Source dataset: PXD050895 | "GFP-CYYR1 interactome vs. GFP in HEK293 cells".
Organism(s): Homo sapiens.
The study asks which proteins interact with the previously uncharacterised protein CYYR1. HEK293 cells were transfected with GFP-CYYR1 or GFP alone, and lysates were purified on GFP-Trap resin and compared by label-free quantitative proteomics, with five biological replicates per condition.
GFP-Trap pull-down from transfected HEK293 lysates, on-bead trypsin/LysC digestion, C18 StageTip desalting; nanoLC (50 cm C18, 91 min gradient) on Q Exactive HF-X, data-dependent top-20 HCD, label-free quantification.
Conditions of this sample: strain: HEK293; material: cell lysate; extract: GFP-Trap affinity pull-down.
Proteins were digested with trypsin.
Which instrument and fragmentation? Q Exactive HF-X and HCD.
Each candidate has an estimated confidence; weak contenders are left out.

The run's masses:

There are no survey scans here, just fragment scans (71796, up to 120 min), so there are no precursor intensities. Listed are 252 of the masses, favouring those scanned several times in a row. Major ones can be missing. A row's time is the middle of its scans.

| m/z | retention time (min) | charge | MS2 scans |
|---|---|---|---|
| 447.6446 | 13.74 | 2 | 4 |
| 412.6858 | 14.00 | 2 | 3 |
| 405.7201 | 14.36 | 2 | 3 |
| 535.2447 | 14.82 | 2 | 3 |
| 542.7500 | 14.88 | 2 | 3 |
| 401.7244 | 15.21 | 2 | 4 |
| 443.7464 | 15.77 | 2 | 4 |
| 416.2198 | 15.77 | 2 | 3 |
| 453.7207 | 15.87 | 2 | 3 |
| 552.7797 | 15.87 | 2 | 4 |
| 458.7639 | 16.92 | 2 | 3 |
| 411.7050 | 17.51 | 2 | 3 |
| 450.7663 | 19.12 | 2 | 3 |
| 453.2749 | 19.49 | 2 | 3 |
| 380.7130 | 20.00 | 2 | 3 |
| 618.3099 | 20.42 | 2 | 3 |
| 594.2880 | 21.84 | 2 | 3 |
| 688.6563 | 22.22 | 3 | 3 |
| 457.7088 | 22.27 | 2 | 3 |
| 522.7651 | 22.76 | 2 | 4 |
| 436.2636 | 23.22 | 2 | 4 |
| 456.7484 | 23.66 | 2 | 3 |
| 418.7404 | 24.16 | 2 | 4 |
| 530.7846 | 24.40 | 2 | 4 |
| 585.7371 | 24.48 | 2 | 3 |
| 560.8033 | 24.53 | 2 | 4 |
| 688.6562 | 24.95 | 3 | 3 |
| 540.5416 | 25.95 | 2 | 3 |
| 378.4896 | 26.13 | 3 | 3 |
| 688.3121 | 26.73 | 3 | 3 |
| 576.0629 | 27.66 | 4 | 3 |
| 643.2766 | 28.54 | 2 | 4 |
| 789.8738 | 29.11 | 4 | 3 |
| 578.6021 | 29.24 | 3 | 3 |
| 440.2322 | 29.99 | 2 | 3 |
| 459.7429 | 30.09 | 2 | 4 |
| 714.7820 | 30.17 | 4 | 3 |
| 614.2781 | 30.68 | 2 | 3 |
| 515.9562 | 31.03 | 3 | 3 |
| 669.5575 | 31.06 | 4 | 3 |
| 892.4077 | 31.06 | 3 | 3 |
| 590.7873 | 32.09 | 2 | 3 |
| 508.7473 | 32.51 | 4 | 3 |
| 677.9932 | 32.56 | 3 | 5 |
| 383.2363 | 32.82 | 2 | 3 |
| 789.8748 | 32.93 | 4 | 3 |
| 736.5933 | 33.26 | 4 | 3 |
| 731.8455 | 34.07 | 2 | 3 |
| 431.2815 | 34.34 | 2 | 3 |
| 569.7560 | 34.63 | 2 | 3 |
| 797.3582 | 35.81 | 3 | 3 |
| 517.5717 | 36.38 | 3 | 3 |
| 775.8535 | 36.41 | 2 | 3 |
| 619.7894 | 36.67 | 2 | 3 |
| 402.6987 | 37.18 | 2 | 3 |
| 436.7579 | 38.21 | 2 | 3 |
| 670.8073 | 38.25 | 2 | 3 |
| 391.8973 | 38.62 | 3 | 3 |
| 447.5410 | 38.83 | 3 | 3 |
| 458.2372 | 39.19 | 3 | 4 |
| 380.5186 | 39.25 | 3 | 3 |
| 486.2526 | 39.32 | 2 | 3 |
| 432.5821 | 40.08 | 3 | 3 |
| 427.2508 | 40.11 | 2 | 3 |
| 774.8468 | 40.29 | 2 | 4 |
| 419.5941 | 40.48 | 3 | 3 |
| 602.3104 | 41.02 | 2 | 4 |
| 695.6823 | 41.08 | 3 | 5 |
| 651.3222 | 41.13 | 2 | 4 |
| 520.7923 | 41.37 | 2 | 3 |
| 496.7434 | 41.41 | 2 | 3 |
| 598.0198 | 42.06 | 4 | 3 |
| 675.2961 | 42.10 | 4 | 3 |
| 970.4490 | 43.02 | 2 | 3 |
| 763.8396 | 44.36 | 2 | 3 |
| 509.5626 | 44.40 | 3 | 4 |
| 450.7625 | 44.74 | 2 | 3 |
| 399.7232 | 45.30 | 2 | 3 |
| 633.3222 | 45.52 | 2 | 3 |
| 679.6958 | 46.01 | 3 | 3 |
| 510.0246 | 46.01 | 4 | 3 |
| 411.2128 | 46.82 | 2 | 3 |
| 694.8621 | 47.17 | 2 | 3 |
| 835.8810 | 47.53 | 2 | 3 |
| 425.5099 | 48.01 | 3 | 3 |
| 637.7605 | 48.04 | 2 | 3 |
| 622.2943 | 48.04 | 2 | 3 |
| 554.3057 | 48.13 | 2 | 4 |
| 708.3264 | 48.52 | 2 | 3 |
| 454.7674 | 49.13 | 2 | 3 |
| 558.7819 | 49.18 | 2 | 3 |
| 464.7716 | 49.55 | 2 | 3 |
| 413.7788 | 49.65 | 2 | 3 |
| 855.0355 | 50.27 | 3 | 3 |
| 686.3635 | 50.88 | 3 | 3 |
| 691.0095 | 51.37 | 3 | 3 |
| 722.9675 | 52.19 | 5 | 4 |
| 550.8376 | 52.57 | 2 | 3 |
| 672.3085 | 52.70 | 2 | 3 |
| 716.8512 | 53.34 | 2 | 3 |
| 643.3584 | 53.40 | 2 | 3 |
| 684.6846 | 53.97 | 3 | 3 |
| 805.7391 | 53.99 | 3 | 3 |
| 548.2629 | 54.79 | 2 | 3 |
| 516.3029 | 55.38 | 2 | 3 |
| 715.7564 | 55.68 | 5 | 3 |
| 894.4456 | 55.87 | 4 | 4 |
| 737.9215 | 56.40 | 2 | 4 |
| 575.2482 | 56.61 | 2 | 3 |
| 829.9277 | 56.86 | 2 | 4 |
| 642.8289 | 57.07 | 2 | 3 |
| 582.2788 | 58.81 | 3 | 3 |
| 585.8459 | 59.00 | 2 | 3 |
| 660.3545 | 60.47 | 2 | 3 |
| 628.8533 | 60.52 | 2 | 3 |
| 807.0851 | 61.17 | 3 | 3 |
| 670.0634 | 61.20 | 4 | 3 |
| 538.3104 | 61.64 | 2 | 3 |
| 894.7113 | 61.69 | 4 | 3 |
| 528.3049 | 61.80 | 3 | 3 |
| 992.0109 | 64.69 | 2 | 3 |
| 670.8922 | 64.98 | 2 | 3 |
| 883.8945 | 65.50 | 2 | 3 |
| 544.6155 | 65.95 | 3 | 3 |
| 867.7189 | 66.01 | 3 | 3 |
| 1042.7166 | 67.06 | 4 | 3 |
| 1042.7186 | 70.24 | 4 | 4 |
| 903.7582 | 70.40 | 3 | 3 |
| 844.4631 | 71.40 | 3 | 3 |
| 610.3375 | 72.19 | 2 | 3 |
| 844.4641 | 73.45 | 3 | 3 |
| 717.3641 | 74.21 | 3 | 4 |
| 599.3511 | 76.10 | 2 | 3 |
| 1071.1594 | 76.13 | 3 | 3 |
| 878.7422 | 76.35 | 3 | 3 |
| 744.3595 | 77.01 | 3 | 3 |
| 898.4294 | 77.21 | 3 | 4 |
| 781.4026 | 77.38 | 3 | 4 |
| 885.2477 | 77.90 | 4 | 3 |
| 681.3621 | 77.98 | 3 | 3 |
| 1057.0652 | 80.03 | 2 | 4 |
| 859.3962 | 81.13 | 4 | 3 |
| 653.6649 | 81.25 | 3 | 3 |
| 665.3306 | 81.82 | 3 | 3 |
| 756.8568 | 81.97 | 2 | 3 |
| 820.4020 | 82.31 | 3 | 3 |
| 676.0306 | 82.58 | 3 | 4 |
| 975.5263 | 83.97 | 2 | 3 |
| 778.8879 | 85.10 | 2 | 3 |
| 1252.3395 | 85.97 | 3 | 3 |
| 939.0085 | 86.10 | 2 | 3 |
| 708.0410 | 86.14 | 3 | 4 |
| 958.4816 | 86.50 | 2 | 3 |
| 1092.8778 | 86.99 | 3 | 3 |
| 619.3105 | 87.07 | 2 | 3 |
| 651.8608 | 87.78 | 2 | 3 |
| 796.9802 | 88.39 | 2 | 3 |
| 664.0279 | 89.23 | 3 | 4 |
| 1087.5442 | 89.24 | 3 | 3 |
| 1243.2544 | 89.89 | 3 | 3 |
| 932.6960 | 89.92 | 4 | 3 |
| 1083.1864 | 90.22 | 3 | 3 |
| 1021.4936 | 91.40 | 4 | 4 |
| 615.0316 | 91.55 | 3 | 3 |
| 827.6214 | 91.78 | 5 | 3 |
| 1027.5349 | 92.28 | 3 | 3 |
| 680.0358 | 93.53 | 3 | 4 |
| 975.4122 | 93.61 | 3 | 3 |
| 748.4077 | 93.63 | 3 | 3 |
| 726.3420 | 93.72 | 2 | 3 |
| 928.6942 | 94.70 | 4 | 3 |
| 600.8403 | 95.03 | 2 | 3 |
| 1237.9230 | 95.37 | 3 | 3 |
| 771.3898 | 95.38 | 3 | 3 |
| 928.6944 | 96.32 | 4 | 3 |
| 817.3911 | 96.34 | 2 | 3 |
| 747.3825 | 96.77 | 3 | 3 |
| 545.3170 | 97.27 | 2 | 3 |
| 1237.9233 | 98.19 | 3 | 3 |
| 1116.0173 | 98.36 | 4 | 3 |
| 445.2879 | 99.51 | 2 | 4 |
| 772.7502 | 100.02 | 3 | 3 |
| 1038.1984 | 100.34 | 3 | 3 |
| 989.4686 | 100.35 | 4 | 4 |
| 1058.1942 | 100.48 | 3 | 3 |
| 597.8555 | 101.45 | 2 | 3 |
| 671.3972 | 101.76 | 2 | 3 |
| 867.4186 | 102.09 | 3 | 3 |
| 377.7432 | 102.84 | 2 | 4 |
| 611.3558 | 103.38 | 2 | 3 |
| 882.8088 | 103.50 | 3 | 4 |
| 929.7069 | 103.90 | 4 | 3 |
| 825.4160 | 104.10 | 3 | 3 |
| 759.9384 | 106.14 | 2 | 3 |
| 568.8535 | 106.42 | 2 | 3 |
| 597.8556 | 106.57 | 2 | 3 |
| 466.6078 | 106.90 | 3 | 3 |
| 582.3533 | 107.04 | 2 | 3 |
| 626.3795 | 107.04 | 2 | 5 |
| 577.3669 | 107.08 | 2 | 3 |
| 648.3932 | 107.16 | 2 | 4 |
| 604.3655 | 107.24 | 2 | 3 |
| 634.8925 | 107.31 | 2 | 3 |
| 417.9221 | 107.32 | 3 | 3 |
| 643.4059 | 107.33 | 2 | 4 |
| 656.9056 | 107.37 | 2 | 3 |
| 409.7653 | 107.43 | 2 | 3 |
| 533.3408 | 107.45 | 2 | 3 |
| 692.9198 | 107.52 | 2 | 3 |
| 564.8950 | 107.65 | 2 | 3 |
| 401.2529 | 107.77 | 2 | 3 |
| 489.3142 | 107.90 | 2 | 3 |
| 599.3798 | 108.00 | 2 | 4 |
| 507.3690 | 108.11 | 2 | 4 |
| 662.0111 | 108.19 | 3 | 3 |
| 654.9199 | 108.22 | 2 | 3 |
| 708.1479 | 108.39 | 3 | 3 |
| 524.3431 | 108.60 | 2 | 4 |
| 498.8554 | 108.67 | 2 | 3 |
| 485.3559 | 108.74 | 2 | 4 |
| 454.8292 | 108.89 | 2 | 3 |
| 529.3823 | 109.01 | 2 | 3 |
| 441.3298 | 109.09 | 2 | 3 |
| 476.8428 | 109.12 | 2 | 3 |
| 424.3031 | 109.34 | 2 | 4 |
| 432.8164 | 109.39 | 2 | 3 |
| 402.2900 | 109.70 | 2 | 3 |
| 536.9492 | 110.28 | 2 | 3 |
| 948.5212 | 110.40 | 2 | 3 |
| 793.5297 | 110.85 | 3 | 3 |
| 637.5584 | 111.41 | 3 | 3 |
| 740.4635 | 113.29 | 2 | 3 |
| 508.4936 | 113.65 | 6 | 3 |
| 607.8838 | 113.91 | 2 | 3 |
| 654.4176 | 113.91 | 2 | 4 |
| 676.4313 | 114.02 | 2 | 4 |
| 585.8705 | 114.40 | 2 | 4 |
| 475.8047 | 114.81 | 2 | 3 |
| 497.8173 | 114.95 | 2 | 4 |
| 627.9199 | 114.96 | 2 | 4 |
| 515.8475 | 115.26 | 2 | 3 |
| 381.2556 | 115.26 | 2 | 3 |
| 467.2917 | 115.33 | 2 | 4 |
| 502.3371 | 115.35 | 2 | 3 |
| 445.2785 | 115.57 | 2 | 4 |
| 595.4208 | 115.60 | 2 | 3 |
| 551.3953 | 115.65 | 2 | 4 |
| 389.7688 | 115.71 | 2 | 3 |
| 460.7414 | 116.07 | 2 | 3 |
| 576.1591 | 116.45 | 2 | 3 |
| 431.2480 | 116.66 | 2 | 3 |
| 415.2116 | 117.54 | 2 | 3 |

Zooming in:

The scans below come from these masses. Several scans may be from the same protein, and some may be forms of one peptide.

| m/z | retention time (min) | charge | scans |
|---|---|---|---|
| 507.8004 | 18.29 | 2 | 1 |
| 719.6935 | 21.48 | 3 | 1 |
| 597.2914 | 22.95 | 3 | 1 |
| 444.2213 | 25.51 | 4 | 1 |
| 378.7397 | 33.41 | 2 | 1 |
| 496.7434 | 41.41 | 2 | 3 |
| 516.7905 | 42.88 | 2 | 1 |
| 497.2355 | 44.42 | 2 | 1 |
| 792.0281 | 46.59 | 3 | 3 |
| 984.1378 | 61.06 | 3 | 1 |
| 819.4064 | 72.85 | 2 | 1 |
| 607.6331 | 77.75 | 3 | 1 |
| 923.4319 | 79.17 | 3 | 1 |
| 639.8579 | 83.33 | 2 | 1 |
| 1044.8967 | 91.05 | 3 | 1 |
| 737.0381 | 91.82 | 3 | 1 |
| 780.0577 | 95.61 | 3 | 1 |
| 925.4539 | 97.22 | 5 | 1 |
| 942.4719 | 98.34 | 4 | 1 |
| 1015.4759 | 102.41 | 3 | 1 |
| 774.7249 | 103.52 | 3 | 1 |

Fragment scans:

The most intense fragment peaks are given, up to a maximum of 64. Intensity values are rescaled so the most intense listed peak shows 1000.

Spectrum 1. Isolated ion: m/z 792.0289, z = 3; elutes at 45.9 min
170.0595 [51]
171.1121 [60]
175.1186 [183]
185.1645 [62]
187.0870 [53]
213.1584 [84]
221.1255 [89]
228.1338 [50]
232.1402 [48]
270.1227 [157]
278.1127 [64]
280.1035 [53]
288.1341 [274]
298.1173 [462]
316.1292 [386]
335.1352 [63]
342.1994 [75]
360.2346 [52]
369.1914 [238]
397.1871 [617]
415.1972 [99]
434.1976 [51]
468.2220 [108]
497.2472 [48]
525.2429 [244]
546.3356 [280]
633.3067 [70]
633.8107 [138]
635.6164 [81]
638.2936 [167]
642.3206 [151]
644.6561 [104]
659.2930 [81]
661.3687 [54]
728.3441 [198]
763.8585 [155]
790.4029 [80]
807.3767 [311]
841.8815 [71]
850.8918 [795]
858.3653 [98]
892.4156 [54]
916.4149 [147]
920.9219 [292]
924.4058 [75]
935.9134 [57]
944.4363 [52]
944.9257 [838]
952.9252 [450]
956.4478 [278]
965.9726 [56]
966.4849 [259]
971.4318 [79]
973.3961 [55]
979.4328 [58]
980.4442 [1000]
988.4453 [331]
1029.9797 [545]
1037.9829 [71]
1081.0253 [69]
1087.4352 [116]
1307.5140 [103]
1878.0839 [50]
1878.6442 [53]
Best hit: unidentified

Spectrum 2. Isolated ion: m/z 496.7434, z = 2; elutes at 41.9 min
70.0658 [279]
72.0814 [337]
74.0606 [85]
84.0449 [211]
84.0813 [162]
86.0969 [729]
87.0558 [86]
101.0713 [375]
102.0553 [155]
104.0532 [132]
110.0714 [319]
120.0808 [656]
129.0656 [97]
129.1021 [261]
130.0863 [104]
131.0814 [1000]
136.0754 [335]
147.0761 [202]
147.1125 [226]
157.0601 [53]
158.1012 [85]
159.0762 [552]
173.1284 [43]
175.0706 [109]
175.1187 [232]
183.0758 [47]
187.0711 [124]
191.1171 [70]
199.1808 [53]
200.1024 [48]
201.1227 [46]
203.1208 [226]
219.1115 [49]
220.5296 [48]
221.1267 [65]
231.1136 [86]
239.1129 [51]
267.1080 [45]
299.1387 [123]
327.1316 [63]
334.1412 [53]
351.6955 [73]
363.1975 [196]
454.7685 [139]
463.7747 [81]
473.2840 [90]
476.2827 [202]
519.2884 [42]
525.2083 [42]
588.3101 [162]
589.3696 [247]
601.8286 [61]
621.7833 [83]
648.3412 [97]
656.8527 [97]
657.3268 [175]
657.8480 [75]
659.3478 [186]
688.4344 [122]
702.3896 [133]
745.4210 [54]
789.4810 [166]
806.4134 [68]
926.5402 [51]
Best hit: DAFADAVQR
How sure: very high
Peak identities:
imm V 72.0814
imm Q-NH3 84.0449
imm Q 101.0713
imm F 120.0808
a2 159.0762
y1 175.1187
b2 187.0711
b3 334.1412
y4 473.2840
y5 588.3101
y6 659.3478
y7 806.4134

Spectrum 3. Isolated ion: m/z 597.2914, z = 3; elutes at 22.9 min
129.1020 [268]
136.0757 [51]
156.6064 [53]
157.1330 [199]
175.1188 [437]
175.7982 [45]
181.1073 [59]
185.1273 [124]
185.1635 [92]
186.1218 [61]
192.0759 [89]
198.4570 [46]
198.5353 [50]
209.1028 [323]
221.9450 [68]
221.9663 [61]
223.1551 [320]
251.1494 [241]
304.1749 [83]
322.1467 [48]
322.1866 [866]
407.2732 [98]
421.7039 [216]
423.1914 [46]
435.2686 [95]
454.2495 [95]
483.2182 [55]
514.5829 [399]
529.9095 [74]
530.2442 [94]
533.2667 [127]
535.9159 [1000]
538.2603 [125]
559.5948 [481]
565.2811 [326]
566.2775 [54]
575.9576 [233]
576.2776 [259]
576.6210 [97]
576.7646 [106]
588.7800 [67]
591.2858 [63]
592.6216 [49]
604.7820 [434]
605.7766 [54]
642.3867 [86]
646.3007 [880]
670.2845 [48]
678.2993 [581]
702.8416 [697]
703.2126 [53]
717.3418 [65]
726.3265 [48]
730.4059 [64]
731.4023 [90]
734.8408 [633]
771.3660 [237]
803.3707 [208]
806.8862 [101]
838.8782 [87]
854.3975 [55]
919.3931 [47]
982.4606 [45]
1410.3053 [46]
Best hit: IAHIM(+15.99)GPPDRCEHAAR
How sure: very high
Peak identities:
a2 157.1330
y1 175.1188
b2 185.1273
b3-H2O 304.1749
b3 322.1866
a4 407.2732
y7++ 421.7039
b4 435.2686
y4 454.2495
y14+++ 535.9159
y15+++ 559.5948
y5-H2O 565.2811
precursor-CH4SO+++ 575.9576
y10++ 576.2776
precursor-H2O+++ 591.2858
y11++ 604.7820
y12-CH4SO++ 646.3007
y12++ 678.2993
y13-CH4SO++ 702.8416
y13-NH3++ 726.3265
y13++ 734.8408
y14-CH4SO++ 771.3660
y14++ 803.3707
y15-CH4SO++ 806.8862
y15++ 838.8782

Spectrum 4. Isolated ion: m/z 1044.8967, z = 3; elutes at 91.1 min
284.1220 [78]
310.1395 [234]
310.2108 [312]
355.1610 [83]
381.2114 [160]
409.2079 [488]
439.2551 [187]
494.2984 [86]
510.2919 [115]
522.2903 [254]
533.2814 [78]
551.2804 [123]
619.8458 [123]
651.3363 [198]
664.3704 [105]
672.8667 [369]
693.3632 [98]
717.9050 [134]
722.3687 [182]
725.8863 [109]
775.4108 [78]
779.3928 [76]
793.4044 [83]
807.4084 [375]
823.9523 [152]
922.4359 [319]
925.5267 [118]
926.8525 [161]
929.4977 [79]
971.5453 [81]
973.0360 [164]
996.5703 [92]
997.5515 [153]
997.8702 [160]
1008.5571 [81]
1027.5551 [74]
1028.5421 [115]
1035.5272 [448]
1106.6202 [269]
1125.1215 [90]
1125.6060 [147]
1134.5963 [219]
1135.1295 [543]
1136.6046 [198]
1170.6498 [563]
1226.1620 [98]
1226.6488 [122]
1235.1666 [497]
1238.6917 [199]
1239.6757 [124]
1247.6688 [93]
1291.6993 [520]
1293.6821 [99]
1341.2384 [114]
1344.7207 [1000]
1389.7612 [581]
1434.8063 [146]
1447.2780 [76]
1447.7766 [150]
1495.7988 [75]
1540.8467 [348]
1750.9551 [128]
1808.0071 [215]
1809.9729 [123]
Best hit: AAPDPVLEAGPVAHGPLPVPLVLDNGSFQVR
How sure: very high
Peak identities:
internal-APD 284.1220
internal-PDP 310.1395
internal-PVL 310.2108
b4 355.1610
internal-PDPV 409.2079
internal-PVLE 439.2551
internal-PVLEA 510.2919
internal-PDPVL 522.2903
b6-H2O 533.2814
b6 551.2804
internal-PDPVLE 651.3363
b7 664.3704
y12++ 672.8667
y6 693.3632
b8-H2O 775.4108
b8 793.4044
y7 807.4084
y8 922.4359
y18++ 973.0360
y19++ 1008.5571
y9 1035.5272
y21++ 1106.6202
y10 1134.5963
y22++ 1135.1295
y23++ 1170.6498
y24-H2O++ 1226.1620
y24-NH3++ 1226.6488
y24++ 1235.1666
y11 1247.6688
y25++ 1291.6993
y26++ 1341.2384
y12 1344.7207
y27++ 1389.7612
y28++ 1447.2780
y28++ M+1 1447.7766
y29++ 1495.7988
y14 1540.8467
y16 1750.9551
y17 1808.0071

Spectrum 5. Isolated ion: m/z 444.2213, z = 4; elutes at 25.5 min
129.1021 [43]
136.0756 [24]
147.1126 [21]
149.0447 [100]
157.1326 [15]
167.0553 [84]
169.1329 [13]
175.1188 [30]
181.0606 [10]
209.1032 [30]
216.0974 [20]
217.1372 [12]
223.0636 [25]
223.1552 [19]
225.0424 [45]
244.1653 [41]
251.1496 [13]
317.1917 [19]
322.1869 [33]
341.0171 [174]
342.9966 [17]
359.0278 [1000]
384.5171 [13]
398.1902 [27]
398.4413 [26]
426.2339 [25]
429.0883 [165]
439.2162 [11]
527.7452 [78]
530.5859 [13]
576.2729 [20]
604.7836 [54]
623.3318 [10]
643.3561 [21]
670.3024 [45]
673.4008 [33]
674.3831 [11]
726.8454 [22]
Against scan 3, this peptide measures about 16.00 Da lighter. Shared peaks include that scan's b3, y1, y10++ and y11++. Moved by the same mass, divided by the ion's charge: that scan's y12++ to 670.3024, y13++ to 726.8454, y14+++ to 530.5859.
Best hit: IAHIMGPPDRCEHAAR
How sure: high
Peak identities:
a2 157.1326
y1 175.1188
y3 317.1917
b3 322.1869
y10+++ 384.5171
y14++++ 398.1902
y14++++ M+1 398.4413
y9++ 527.7452
y14+++ 530.5859
y10++ 576.2729
y11++ 604.7836
b6 623.3318
y12++ 670.3024
y13++ 726.8454

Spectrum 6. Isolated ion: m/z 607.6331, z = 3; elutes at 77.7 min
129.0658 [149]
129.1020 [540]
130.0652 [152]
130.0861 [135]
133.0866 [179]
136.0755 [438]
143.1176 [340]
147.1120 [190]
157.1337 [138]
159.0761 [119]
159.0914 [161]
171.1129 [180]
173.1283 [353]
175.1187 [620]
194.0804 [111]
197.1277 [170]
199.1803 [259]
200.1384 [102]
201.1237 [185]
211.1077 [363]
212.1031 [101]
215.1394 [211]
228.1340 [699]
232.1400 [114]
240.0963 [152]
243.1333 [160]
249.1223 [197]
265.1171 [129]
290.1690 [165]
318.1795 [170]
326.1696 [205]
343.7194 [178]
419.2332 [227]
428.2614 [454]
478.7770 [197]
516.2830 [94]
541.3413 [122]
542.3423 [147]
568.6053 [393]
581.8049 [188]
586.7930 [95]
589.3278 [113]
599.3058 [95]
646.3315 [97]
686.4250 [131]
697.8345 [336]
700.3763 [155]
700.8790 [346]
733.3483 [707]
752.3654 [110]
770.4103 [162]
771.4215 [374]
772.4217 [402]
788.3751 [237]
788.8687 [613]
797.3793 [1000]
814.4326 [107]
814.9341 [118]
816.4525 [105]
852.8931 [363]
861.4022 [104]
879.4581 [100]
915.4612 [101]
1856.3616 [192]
Best hit: VQQACEMVMDILRER
How sure: very high
Peak identities:
y1 175.1187
a2 200.1384
b2-NH3 211.1077
b2 228.1340
y5++ 343.7194
y8++ 516.2830
y9++ 581.8049
y10++ 646.3315
y5 686.4250
y11++ 697.8345
y12++ 733.3483
y13-H2O++ 788.3751
y13-NH3++ 788.8687
y13++ 797.3793
y14-NH3++ 852.8931
y14++ 861.4022
y7-NH3 915.4612

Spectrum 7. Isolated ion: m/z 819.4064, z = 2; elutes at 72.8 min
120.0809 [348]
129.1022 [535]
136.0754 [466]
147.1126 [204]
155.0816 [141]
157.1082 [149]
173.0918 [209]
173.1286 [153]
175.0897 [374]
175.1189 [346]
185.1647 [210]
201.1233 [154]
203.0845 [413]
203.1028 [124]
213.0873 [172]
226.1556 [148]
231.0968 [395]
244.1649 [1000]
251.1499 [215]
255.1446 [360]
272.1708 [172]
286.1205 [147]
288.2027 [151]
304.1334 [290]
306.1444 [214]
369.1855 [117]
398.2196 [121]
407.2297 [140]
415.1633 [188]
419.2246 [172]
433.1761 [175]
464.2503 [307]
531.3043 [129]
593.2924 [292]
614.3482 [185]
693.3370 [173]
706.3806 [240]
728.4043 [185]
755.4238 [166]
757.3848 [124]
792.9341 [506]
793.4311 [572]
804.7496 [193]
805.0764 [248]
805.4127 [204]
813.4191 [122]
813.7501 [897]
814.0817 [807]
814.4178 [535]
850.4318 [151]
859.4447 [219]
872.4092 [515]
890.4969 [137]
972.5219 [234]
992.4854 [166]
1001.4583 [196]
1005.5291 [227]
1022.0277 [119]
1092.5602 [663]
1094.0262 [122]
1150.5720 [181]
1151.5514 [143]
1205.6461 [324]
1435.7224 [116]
Best hit: MATELSDAILEGYPK
How sure: very high
Peak identities:
y1-H2O 129.1022
imm Y 136.0754
y1 147.1126
a2 175.0897
b2 203.0845
y2-H2O 226.1556
y2 244.1649
b3-H2O 286.1205
b3 304.1334
y3 407.2297
b4-H2O 415.1633
b4 433.1761
y4 464.2503
y5 593.2924
y6 706.3806
y8 890.4969
y9 1005.5291
y10 1092.5602
y11 1205.6461
y13 1435.7224

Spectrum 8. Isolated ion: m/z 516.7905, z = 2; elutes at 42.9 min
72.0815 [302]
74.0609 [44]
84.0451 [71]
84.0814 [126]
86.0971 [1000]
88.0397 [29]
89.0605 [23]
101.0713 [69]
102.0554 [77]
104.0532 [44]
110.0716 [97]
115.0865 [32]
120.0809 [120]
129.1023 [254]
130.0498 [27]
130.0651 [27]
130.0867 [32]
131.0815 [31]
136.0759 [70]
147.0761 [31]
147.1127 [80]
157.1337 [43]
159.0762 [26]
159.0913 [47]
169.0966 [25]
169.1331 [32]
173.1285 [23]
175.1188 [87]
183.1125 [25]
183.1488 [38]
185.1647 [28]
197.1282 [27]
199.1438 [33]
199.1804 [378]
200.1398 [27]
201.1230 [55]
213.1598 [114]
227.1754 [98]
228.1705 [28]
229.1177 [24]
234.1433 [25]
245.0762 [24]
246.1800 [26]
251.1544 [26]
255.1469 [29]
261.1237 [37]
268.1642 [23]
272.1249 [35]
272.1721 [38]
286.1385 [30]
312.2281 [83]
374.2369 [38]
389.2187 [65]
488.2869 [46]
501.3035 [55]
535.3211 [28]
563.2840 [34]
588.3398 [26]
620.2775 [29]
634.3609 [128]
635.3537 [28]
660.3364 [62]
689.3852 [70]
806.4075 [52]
Best hit: no confident match

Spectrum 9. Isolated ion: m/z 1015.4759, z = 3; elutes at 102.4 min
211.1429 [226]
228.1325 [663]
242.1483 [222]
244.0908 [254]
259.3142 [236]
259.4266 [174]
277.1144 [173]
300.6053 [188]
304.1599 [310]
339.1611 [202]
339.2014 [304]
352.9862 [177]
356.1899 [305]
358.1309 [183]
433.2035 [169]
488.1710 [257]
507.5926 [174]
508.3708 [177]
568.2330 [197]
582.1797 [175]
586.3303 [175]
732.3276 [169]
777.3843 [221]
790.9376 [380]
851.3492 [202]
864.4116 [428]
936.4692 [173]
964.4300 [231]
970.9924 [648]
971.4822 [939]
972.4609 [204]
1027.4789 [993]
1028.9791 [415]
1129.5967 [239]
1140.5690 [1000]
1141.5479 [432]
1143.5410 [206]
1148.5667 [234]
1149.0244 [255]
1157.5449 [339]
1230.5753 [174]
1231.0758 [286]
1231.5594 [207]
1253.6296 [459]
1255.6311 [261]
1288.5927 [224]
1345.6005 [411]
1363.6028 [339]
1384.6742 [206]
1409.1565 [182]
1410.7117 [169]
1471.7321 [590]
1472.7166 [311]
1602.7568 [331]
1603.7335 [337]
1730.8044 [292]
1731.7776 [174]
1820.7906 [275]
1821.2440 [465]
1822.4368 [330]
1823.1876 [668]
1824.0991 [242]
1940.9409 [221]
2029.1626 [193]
Best hit: NLQDNFQEDPIQMSMIIYSCLKEER
How sure: very high
Peak identities:
b2 228.1325
y2 304.1599
b3-NH3 339.1611
internal-PIQ 339.2014
b3 356.1899
internal-QDN 358.1309
y3 433.2035
b5-NH3 568.2330
b6 732.3276
y6 777.3843
y7 864.4116
y16++ 970.9924
y8 1027.4789
y9 1140.5690
y20++ 1230.5753
y20++ M+1 1231.0758
y10 1253.6296
y11 1384.6742
y23++ 1409.1565
y12 1471.7321
y13 1602.7568
y14 1730.8044
y16 1940.9409

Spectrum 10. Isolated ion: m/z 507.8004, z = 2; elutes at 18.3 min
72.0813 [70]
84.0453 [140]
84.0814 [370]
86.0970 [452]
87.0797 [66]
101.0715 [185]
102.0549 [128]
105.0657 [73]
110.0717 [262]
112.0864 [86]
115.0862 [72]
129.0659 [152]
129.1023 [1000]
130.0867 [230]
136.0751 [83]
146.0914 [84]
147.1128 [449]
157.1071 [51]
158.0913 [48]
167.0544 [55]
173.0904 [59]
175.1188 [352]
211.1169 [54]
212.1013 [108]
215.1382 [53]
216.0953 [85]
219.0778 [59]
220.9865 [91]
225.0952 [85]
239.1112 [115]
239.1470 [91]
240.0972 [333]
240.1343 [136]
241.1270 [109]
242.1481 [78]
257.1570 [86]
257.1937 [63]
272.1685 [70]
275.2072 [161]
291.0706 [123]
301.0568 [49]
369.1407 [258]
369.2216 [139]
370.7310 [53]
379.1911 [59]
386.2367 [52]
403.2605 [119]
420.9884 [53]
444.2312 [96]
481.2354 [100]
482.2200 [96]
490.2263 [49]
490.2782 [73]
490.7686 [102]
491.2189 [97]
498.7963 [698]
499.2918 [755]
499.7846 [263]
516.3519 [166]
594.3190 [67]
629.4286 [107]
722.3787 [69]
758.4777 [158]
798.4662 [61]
Best hit: QQELIQKK
How sure: very high
Peak identities:
imm E-H2O 84.0453
imm K-NH3 84.0814
imm L/I 86.0970
a1 101.0715
imm E 102.0549
y1-H2O 129.1023
y1-NH3 130.0867
y1 147.1128
b2-H2O 239.1112
b2-NH3 240.0972
internal-IQ 242.1481
y2 275.2072
b3-NH3 369.1407
y6-H2O++ 370.7310
y3-NH3 386.2367
y3 403.2605
b4-H2O 481.2354
b4-NH3 482.2200
precursor-H2O++ 498.7963
precursor-NH3++ 499.2918
y4 516.3519
b5-H2O 594.3190
y5 629.4286
b6-H2O 722.3787
y6 758.4777

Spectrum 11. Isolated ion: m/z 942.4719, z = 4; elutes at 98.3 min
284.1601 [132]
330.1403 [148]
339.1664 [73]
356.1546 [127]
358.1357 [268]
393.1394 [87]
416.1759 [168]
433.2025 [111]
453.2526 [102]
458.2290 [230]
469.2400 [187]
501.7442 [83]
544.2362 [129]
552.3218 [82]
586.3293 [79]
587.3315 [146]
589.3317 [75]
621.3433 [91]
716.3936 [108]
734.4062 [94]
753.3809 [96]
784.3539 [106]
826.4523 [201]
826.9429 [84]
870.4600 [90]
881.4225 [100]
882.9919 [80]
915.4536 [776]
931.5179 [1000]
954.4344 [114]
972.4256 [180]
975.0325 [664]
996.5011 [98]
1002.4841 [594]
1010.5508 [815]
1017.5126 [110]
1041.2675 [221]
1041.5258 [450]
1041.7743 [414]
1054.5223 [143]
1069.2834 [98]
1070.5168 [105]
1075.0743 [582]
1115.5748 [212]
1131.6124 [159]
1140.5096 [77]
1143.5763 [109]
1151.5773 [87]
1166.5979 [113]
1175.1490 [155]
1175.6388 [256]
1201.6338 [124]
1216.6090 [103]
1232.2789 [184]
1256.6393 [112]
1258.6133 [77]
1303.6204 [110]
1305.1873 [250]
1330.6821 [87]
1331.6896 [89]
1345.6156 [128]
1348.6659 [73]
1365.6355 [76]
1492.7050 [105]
Best hit: SVPVSAGGEGETSPYSLEASPLGQLMNMLSHPVIRR
How sure: high
Peak identities:
b3 284.1601
internal-PVSAGG 469.2400
y16+++ 621.3433
y14++ 826.4523
y23+++ 870.4600
y15++ 882.9919
y16++ 931.5179
y17++ 975.0325
y18++ 1010.5508
y19++ 1075.0743
y20++ 1131.6124
b13-H2O 1140.5096
y23++ 1305.1873

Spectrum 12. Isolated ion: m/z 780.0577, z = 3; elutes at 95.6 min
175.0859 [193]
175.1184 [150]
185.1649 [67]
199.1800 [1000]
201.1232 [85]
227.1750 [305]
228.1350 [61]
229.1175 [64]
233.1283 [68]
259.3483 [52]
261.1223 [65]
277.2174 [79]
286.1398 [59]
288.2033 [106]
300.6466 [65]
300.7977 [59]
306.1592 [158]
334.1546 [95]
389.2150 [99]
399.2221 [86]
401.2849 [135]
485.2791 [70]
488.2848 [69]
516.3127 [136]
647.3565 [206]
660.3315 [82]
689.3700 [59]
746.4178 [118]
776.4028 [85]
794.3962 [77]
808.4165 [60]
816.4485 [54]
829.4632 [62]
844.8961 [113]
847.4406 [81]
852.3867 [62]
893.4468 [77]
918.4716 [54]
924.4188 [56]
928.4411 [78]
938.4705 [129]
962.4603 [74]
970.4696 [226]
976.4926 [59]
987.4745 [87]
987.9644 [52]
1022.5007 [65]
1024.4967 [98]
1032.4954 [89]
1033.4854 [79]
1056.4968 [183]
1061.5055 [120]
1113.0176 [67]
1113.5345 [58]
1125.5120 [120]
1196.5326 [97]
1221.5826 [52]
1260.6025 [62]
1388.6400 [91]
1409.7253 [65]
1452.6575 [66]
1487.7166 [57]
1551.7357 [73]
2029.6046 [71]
Best hit: IIGDPYKVQQACEM(+15.99)VMDILR
How sure: very high
Peak identities:
y1 175.1184
a2 199.1800
internal-DI-CO 201.1232
b2 227.1750
internal-VQ 228.1350
internal-DI 229.1175
internal-PY-CO 233.1283
internal-PY 261.1223
internal-IGD 286.1398
y2 288.2033
internal-PYK 389.2150
b4 399.2221
y3 401.2849
internal-PYKV 488.2848
y4 516.3127
y5 647.3565
y6 746.4178
y7-CH4SO 829.4632
y7 893.4468
y16-CH4SO++ 938.4705
y16++ 970.4696
y8 1022.5007
y18-CH4SO++ 1024.4967
y18++ 1056.4968
y9-CH4SO 1061.5055
y9 1125.5120
y10 1196.5326
y11-CH4SO 1260.6025
y12 1452.6575
y13 1551.7357

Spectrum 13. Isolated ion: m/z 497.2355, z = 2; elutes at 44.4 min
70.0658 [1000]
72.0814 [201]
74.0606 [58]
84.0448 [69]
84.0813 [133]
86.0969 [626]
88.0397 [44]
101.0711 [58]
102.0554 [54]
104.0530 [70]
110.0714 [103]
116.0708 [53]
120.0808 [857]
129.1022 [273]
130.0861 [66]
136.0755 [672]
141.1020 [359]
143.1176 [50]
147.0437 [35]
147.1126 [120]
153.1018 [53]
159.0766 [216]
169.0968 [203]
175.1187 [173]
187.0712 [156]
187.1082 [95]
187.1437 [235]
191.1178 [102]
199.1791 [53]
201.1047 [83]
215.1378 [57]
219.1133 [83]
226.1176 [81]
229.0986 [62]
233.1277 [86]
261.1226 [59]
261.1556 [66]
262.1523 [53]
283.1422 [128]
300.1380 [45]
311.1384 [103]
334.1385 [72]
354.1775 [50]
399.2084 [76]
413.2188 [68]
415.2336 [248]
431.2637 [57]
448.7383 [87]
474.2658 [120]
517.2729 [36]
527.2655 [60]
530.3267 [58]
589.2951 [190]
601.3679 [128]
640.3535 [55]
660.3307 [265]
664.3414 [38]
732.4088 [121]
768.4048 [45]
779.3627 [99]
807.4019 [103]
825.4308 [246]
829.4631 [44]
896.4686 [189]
Against scan 2, this peptide measures about 0.98 Da heavier. Recurring here: scan 2's b2, b3 and y1. Moved by the same mass: that scan's y4 to 474.2658, y5 to 589.2951, y6 to 660.3307, y7 to 807.4019.
Best hit: DAFADAVQ(+0.98)R
How sure: moderate
Peak identities:
imm V 72.0814
a1 88.0397
imm F 120.0808
a2 159.0766
y1 175.1187
b2 187.0712
b3 334.1385
y4 474.2658
y5 589.2951
y6 660.3307
y7 807.4019

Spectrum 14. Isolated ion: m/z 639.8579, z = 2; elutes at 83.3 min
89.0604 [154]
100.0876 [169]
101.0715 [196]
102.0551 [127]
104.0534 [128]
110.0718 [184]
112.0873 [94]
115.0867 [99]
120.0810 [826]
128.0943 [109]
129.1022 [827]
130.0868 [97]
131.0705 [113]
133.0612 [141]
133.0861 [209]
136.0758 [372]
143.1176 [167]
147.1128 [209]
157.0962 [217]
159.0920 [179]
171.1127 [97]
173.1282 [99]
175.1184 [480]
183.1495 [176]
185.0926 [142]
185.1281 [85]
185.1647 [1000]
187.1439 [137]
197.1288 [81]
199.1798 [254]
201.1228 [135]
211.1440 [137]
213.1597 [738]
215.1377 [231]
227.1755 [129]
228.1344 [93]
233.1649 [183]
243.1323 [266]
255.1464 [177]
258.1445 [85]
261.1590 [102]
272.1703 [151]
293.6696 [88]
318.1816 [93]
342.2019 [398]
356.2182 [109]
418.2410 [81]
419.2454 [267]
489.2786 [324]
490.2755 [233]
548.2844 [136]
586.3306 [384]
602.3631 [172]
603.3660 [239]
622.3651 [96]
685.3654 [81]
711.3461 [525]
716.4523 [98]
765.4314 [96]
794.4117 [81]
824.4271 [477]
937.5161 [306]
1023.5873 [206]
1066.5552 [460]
Best hit: VLEILYEFPR
How sure: very high
Peak identities:
imm E 102.0551
imm R-NH3 112.0873
imm F 120.0810
imm Y 136.0758
y1 175.1184
a2 185.1647
internal-IL-CO 199.1798
b2 213.1597
internal-LE-CO 215.1377
internal-IL 227.1755
internal-LE 243.1323
y2-NH3 255.1464
y2 272.1703
b3 342.2019
internal-LEI 356.2182
y3 419.2454
y4 548.2844
y5 711.3461
y6 824.4271
y7 937.5161
y8 1066.5552

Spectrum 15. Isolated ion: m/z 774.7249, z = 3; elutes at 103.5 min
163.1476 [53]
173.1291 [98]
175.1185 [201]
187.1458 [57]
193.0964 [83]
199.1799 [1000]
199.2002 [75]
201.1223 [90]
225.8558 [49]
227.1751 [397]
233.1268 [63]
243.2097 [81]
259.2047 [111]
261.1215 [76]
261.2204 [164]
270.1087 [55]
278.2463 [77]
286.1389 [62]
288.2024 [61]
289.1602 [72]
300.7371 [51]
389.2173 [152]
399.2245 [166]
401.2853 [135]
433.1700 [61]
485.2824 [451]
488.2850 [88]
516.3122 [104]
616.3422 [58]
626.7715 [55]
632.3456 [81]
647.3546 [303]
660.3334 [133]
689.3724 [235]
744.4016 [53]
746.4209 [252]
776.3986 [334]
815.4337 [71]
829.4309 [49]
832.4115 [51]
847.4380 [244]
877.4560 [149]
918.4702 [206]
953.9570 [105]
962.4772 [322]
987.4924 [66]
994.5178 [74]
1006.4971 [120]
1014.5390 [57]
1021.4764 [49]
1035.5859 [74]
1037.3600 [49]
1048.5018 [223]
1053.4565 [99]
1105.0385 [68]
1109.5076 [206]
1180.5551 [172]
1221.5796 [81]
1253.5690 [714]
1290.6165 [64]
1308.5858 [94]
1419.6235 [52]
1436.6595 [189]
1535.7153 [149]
Against scan 12, the neutral mass is about 16.00 Da lighter. The peaks in common include scan 12's b2, b4, y1, y2, y3, y4, y5 and y6. Shifted by that mass: that scan's y7 to 877.4560, y8 to 1006.4971, y9 to 1109.5076, y10 to 1180.5551, y12 to 1436.6595.
Best hit: IIGDPYKVQQACEMVMDILR
How sure: very high
Peak identities:
y1 175.1185
a2 199.1799
b2 227.1751
internal-PY-CO 233.1268
internal-PY 261.1215
internal-GDP 270.1087
internal-IGD 286.1389
y2 288.2024
internal-PYK 389.2173
b4 399.2245
y3 401.2853
internal-GDPY 433.1700
internal-PYKV 488.2850
y4 516.3122
internal-PYKVQ 616.3422
y5 647.3546
internal-PYKVQQ 744.4016
y6 746.4209
y14++ 832.4115
y7 877.4560
y16-NH3++ 953.9570
y16++ 962.4772
y8 1006.4971
y18++ 1048.5018
y19++ 1105.0385
y9 1109.5076
y10 1180.5551
y11-H2O 1290.6165
y11 1308.5858
y12-NH3 1419.6235
y12 1436.6595
y13 1535.7153

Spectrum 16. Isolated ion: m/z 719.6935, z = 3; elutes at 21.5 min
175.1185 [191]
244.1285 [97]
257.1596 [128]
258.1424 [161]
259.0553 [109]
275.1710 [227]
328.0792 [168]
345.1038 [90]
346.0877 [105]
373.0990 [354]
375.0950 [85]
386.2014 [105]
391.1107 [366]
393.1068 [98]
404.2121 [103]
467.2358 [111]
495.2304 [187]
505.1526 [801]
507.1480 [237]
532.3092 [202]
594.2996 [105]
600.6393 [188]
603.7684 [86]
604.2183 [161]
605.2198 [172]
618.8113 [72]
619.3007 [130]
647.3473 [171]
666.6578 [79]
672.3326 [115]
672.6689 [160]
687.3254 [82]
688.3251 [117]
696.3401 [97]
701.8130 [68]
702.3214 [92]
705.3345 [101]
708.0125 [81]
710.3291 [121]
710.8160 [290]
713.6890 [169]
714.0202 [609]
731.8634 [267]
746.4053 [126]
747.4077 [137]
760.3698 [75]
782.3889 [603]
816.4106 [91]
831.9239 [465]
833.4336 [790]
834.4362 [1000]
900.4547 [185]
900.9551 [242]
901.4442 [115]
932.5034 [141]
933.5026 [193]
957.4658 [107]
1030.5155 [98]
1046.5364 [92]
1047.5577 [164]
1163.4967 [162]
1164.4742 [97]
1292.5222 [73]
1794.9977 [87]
Best hit: AATNHVTPEEKEQVYRER
How sure: high
Peak identities:
y1 175.1185
b3 244.1285
internal-KEQ 386.2014
a5 467.2358
b5 495.2304
b6 594.2996
y9++ 618.8113
y16+++ 672.3326
y16+++ M+1 672.6689
precursor-H2O+++ 713.6890
precursor-NH3+++ 714.0202
y11++ 731.8634
y12++ 782.3889
y13++ 831.9239
y6-NH3 833.4336
y14++ 900.4547
y14++ M+1 900.9551
y15++ 957.4658

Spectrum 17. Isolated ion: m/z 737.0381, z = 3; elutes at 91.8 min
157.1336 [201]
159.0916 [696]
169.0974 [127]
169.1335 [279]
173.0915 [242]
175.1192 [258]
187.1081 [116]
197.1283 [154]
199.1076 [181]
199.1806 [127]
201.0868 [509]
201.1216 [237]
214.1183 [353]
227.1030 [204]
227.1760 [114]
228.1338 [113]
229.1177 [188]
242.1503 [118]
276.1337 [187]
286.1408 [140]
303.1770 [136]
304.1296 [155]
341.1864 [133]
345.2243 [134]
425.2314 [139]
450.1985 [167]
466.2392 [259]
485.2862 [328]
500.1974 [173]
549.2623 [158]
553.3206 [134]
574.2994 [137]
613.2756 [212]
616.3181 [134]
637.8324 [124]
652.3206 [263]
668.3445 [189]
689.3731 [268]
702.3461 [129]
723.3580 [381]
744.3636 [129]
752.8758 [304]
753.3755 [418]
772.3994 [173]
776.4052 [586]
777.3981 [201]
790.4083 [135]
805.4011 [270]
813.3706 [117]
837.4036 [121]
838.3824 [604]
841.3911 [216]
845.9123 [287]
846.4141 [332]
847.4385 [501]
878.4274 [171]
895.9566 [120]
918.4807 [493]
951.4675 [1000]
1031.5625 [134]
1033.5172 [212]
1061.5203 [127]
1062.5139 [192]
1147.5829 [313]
Best hit: SSFQVQLASNPVLDAWYGAR
How sure: very high
Peak identities:
imm W 159.0916
y1 175.1192
y3 303.1770
b3-H2O 304.1296
b4 450.1985
y4 466.2392
b5 549.2623
y10++ 574.2994
y5 652.3206
y6 723.3580
b7-H2O 772.3994
b7 790.4083
y7 838.3824
y8 951.4675
y9-NH3 1033.5172
b10 1062.5139
y10 1147.5829

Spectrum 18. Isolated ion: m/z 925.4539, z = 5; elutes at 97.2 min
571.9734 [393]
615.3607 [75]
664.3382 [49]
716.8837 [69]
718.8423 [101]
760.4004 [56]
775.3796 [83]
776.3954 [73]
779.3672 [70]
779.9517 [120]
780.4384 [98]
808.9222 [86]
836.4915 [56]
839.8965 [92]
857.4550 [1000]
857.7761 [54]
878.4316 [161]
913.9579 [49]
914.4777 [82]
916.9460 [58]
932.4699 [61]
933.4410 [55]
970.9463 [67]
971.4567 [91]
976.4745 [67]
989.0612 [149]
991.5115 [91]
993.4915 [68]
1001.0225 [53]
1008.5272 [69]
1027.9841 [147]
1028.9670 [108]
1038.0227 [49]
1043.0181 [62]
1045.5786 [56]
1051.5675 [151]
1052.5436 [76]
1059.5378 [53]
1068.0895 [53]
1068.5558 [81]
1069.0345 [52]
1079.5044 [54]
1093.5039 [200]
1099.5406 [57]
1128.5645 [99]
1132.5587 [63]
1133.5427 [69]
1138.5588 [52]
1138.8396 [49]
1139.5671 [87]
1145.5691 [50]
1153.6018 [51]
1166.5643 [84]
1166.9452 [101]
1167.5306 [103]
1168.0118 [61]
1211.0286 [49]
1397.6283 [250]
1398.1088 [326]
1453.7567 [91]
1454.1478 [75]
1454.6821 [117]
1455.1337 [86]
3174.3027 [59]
Best hit: FERFDREDDLIIEFDNMFSSATDIPPSPGNIPTTHPLMVR as its M+3 isotope
How sure: high
Peak identities:
y16+++ 571.9734
y5 615.3607
y13++ 716.8837
b11++ 718.8423
y14++ 760.4004
b12++ 775.3796
y15++ 808.9222
b13++ 839.8965
y16++ 857.4550
b15++ 970.9463
b15++ M+1 971.4567
b16++ 1027.9841
y9 1051.5675
b17++ 1093.5039
b23++ 1397.6283
b24++ 1454.1478

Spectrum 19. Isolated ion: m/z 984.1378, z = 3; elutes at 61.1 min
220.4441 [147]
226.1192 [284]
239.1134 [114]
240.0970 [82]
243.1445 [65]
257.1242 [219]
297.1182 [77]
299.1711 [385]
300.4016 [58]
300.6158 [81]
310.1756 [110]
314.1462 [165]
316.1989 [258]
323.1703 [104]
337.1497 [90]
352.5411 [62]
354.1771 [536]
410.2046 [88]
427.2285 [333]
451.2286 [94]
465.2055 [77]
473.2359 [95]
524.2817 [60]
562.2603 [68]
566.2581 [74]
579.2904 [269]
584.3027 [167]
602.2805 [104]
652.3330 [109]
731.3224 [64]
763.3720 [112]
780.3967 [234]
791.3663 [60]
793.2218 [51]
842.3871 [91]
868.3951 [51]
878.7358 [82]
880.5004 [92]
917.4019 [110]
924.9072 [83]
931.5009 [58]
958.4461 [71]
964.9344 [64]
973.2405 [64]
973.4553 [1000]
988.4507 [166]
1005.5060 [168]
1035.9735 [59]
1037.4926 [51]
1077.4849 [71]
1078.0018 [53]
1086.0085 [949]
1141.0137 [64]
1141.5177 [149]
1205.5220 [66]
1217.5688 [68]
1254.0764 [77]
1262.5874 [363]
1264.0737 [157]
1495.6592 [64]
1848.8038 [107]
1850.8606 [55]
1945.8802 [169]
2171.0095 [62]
Best hit: IGQQPQQPGAPPQQDYTKAWEEYYK
How sure: very high
Peak identities:
internal-QP 226.1192
internal-QQ 257.1242
b3 299.1711
y2 310.1756
internal-GQQ 314.1462
internal-PPQ 323.1703
internal-QQP 354.1771
b4-NH3 410.2046
b4 427.2285
internal-PQQP 451.2286
y3 473.2359
b5 524.2817
internal-PPQQD 566.2581
internal-PQQPGA 579.2904
y4 602.2805
b6 652.3330
y5 731.3224
b7-NH3 763.3720
b7 780.3967
y6 917.4019
y14++ 924.9072
y15-NH3++ 964.9344
y15++ 973.4553
y7 988.4507
b10 1005.5060
y17++ 1037.4926
y18-NH3++ 1077.4849
y18++ 1086.0085
y19-H2O++ 1141.0137
y19-NH3++ 1141.5177
y9 1217.5688
y21-NH3++ 1254.0764
y21++ 1262.5874
y11 1495.6592
y15 1945.8802
y18 2171.0095

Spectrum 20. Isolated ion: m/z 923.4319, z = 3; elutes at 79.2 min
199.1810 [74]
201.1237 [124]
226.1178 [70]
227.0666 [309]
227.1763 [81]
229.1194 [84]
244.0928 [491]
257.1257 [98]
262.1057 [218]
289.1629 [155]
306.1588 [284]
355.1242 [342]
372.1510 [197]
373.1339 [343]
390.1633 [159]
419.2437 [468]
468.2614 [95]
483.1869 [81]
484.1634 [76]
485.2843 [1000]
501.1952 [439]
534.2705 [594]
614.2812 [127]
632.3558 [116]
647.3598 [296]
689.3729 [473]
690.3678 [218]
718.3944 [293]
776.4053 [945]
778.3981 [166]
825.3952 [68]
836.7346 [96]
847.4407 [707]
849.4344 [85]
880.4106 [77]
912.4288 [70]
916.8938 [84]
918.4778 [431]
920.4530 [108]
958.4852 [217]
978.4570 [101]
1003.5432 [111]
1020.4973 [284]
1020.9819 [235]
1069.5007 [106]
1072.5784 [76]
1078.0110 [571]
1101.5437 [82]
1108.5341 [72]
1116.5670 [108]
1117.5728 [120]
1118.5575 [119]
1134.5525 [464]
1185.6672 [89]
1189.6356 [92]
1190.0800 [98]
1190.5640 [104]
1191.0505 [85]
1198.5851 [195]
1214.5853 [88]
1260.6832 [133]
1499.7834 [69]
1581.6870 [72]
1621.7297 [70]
Best hit: no confident match

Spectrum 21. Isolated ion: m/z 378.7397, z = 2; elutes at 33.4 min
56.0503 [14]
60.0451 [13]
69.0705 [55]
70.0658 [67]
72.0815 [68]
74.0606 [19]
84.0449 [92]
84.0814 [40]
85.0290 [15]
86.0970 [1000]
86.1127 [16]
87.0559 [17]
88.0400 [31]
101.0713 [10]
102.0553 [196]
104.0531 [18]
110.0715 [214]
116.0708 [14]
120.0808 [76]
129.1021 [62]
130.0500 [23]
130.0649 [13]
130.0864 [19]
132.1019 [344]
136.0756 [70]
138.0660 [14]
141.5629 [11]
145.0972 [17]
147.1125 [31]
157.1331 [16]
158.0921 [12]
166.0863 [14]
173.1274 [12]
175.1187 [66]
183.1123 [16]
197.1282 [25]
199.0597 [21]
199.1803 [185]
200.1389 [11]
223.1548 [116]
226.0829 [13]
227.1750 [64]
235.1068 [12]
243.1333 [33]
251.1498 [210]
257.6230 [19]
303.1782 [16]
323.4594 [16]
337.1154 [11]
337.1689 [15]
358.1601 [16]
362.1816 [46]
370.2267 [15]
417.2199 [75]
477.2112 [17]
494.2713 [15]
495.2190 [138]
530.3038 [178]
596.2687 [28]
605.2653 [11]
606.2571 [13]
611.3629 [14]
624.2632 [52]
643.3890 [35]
Best hit: LLLNGAR
How sure: very high
Peak identities:
imm L/I 86.0970
imm N 87.0559
y1-NH3 158.0921
y1 175.1187
a2 199.1803
b2 227.1750
y3 303.1782
precursor-NH3++ 370.2267
y4 417.2199
y5 530.3038
y6 643.3890

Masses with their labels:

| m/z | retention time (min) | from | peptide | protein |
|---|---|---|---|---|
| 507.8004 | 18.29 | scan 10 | QQELIQKK | RECQL |
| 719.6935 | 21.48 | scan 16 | AATNHVTPEEKEQVYRER | PSMC3IP |
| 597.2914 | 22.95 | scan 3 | IAHIM(+15.99)GPPDRCEHAAR | KHSRP |
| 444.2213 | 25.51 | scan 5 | IAHIMGPPDRCEHAAR | KHSRP |
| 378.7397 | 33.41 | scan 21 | LLLNGAR | HUWE1 |
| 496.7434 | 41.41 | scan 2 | DAFADAVQR | KHSRP |
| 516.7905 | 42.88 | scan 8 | unassigned | - |
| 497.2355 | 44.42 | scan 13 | DAFADAVQ(+0.98)R (uncertain) | KHSRP, if the peptide is right |
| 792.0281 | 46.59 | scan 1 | unassigned | - |
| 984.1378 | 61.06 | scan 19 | IGQQPQQPGAPPQQDYTKAWEEYYK | KHSRP |
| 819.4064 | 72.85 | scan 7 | MATELSDAILEGYPK | PSMC3IP |
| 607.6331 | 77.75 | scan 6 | VQQACEMVMDILRER | KHSRP |
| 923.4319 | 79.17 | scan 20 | unassigned | - |
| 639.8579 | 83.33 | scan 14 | VLEILYEFPR | R3HCC1L |
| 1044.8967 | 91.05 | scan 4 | AAPDPVLEAGPVAHGPLPVPLVLDNGSFQVR | ACTR5 |
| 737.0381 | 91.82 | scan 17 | SSFQVQLASNPVLDAWYGAR | ACTR5 |
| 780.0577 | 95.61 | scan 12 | IIGDPYKVQQACEM(+15.99)VMDILR | KHSRP |
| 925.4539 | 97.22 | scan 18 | FERFDREDDLIIEFDNMFSSATDIPPSPGNIPTTHPLMVR as its M+3 isotope | HUWE1 |
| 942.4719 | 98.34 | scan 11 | SVPVSAGGEGETSPYSLEASPLGQLMNMLSHPVIRR | HUWE1 |
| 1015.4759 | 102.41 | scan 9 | NLQDNFQEDPIQMSMIIYSCLKEER | STAT1 |
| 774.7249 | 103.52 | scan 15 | IIGDPYKVQQACEMVMDILR | KHSRP |

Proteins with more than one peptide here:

- Scans 2, 3, 5, 6, 12, 15 and 19: 5 peptides of Far upstream element-binding protein 2 (KHSRP, Q92945). These scans cover residues 72-80, 285-306, 369-384 and 629-653 of its 711 residues. Scan 13 may belong here too.
- Scans 4 and 17: 2 peptides of Actin-related protein 5 (ACTR5, Q9H9F9). These scans cover residues 13-43 and 519-538 of its 607 residues.
- Scans 7 and 16: 2 peptides of Homologous-pairing protein 2 homolog (PSMC3IP, Q9P2W1). These scans cover residues 149-166 and 179-193 of its 217 residues.
- Scans 11, 18 and 21: 3 peptides of E3 ubiquitin-protein ligase HUWE1 (HUWE1, Q7Z6Z7). These scans cover residues 2482-2521, 3410-3445 and 3622-3628 of its 4374 residues.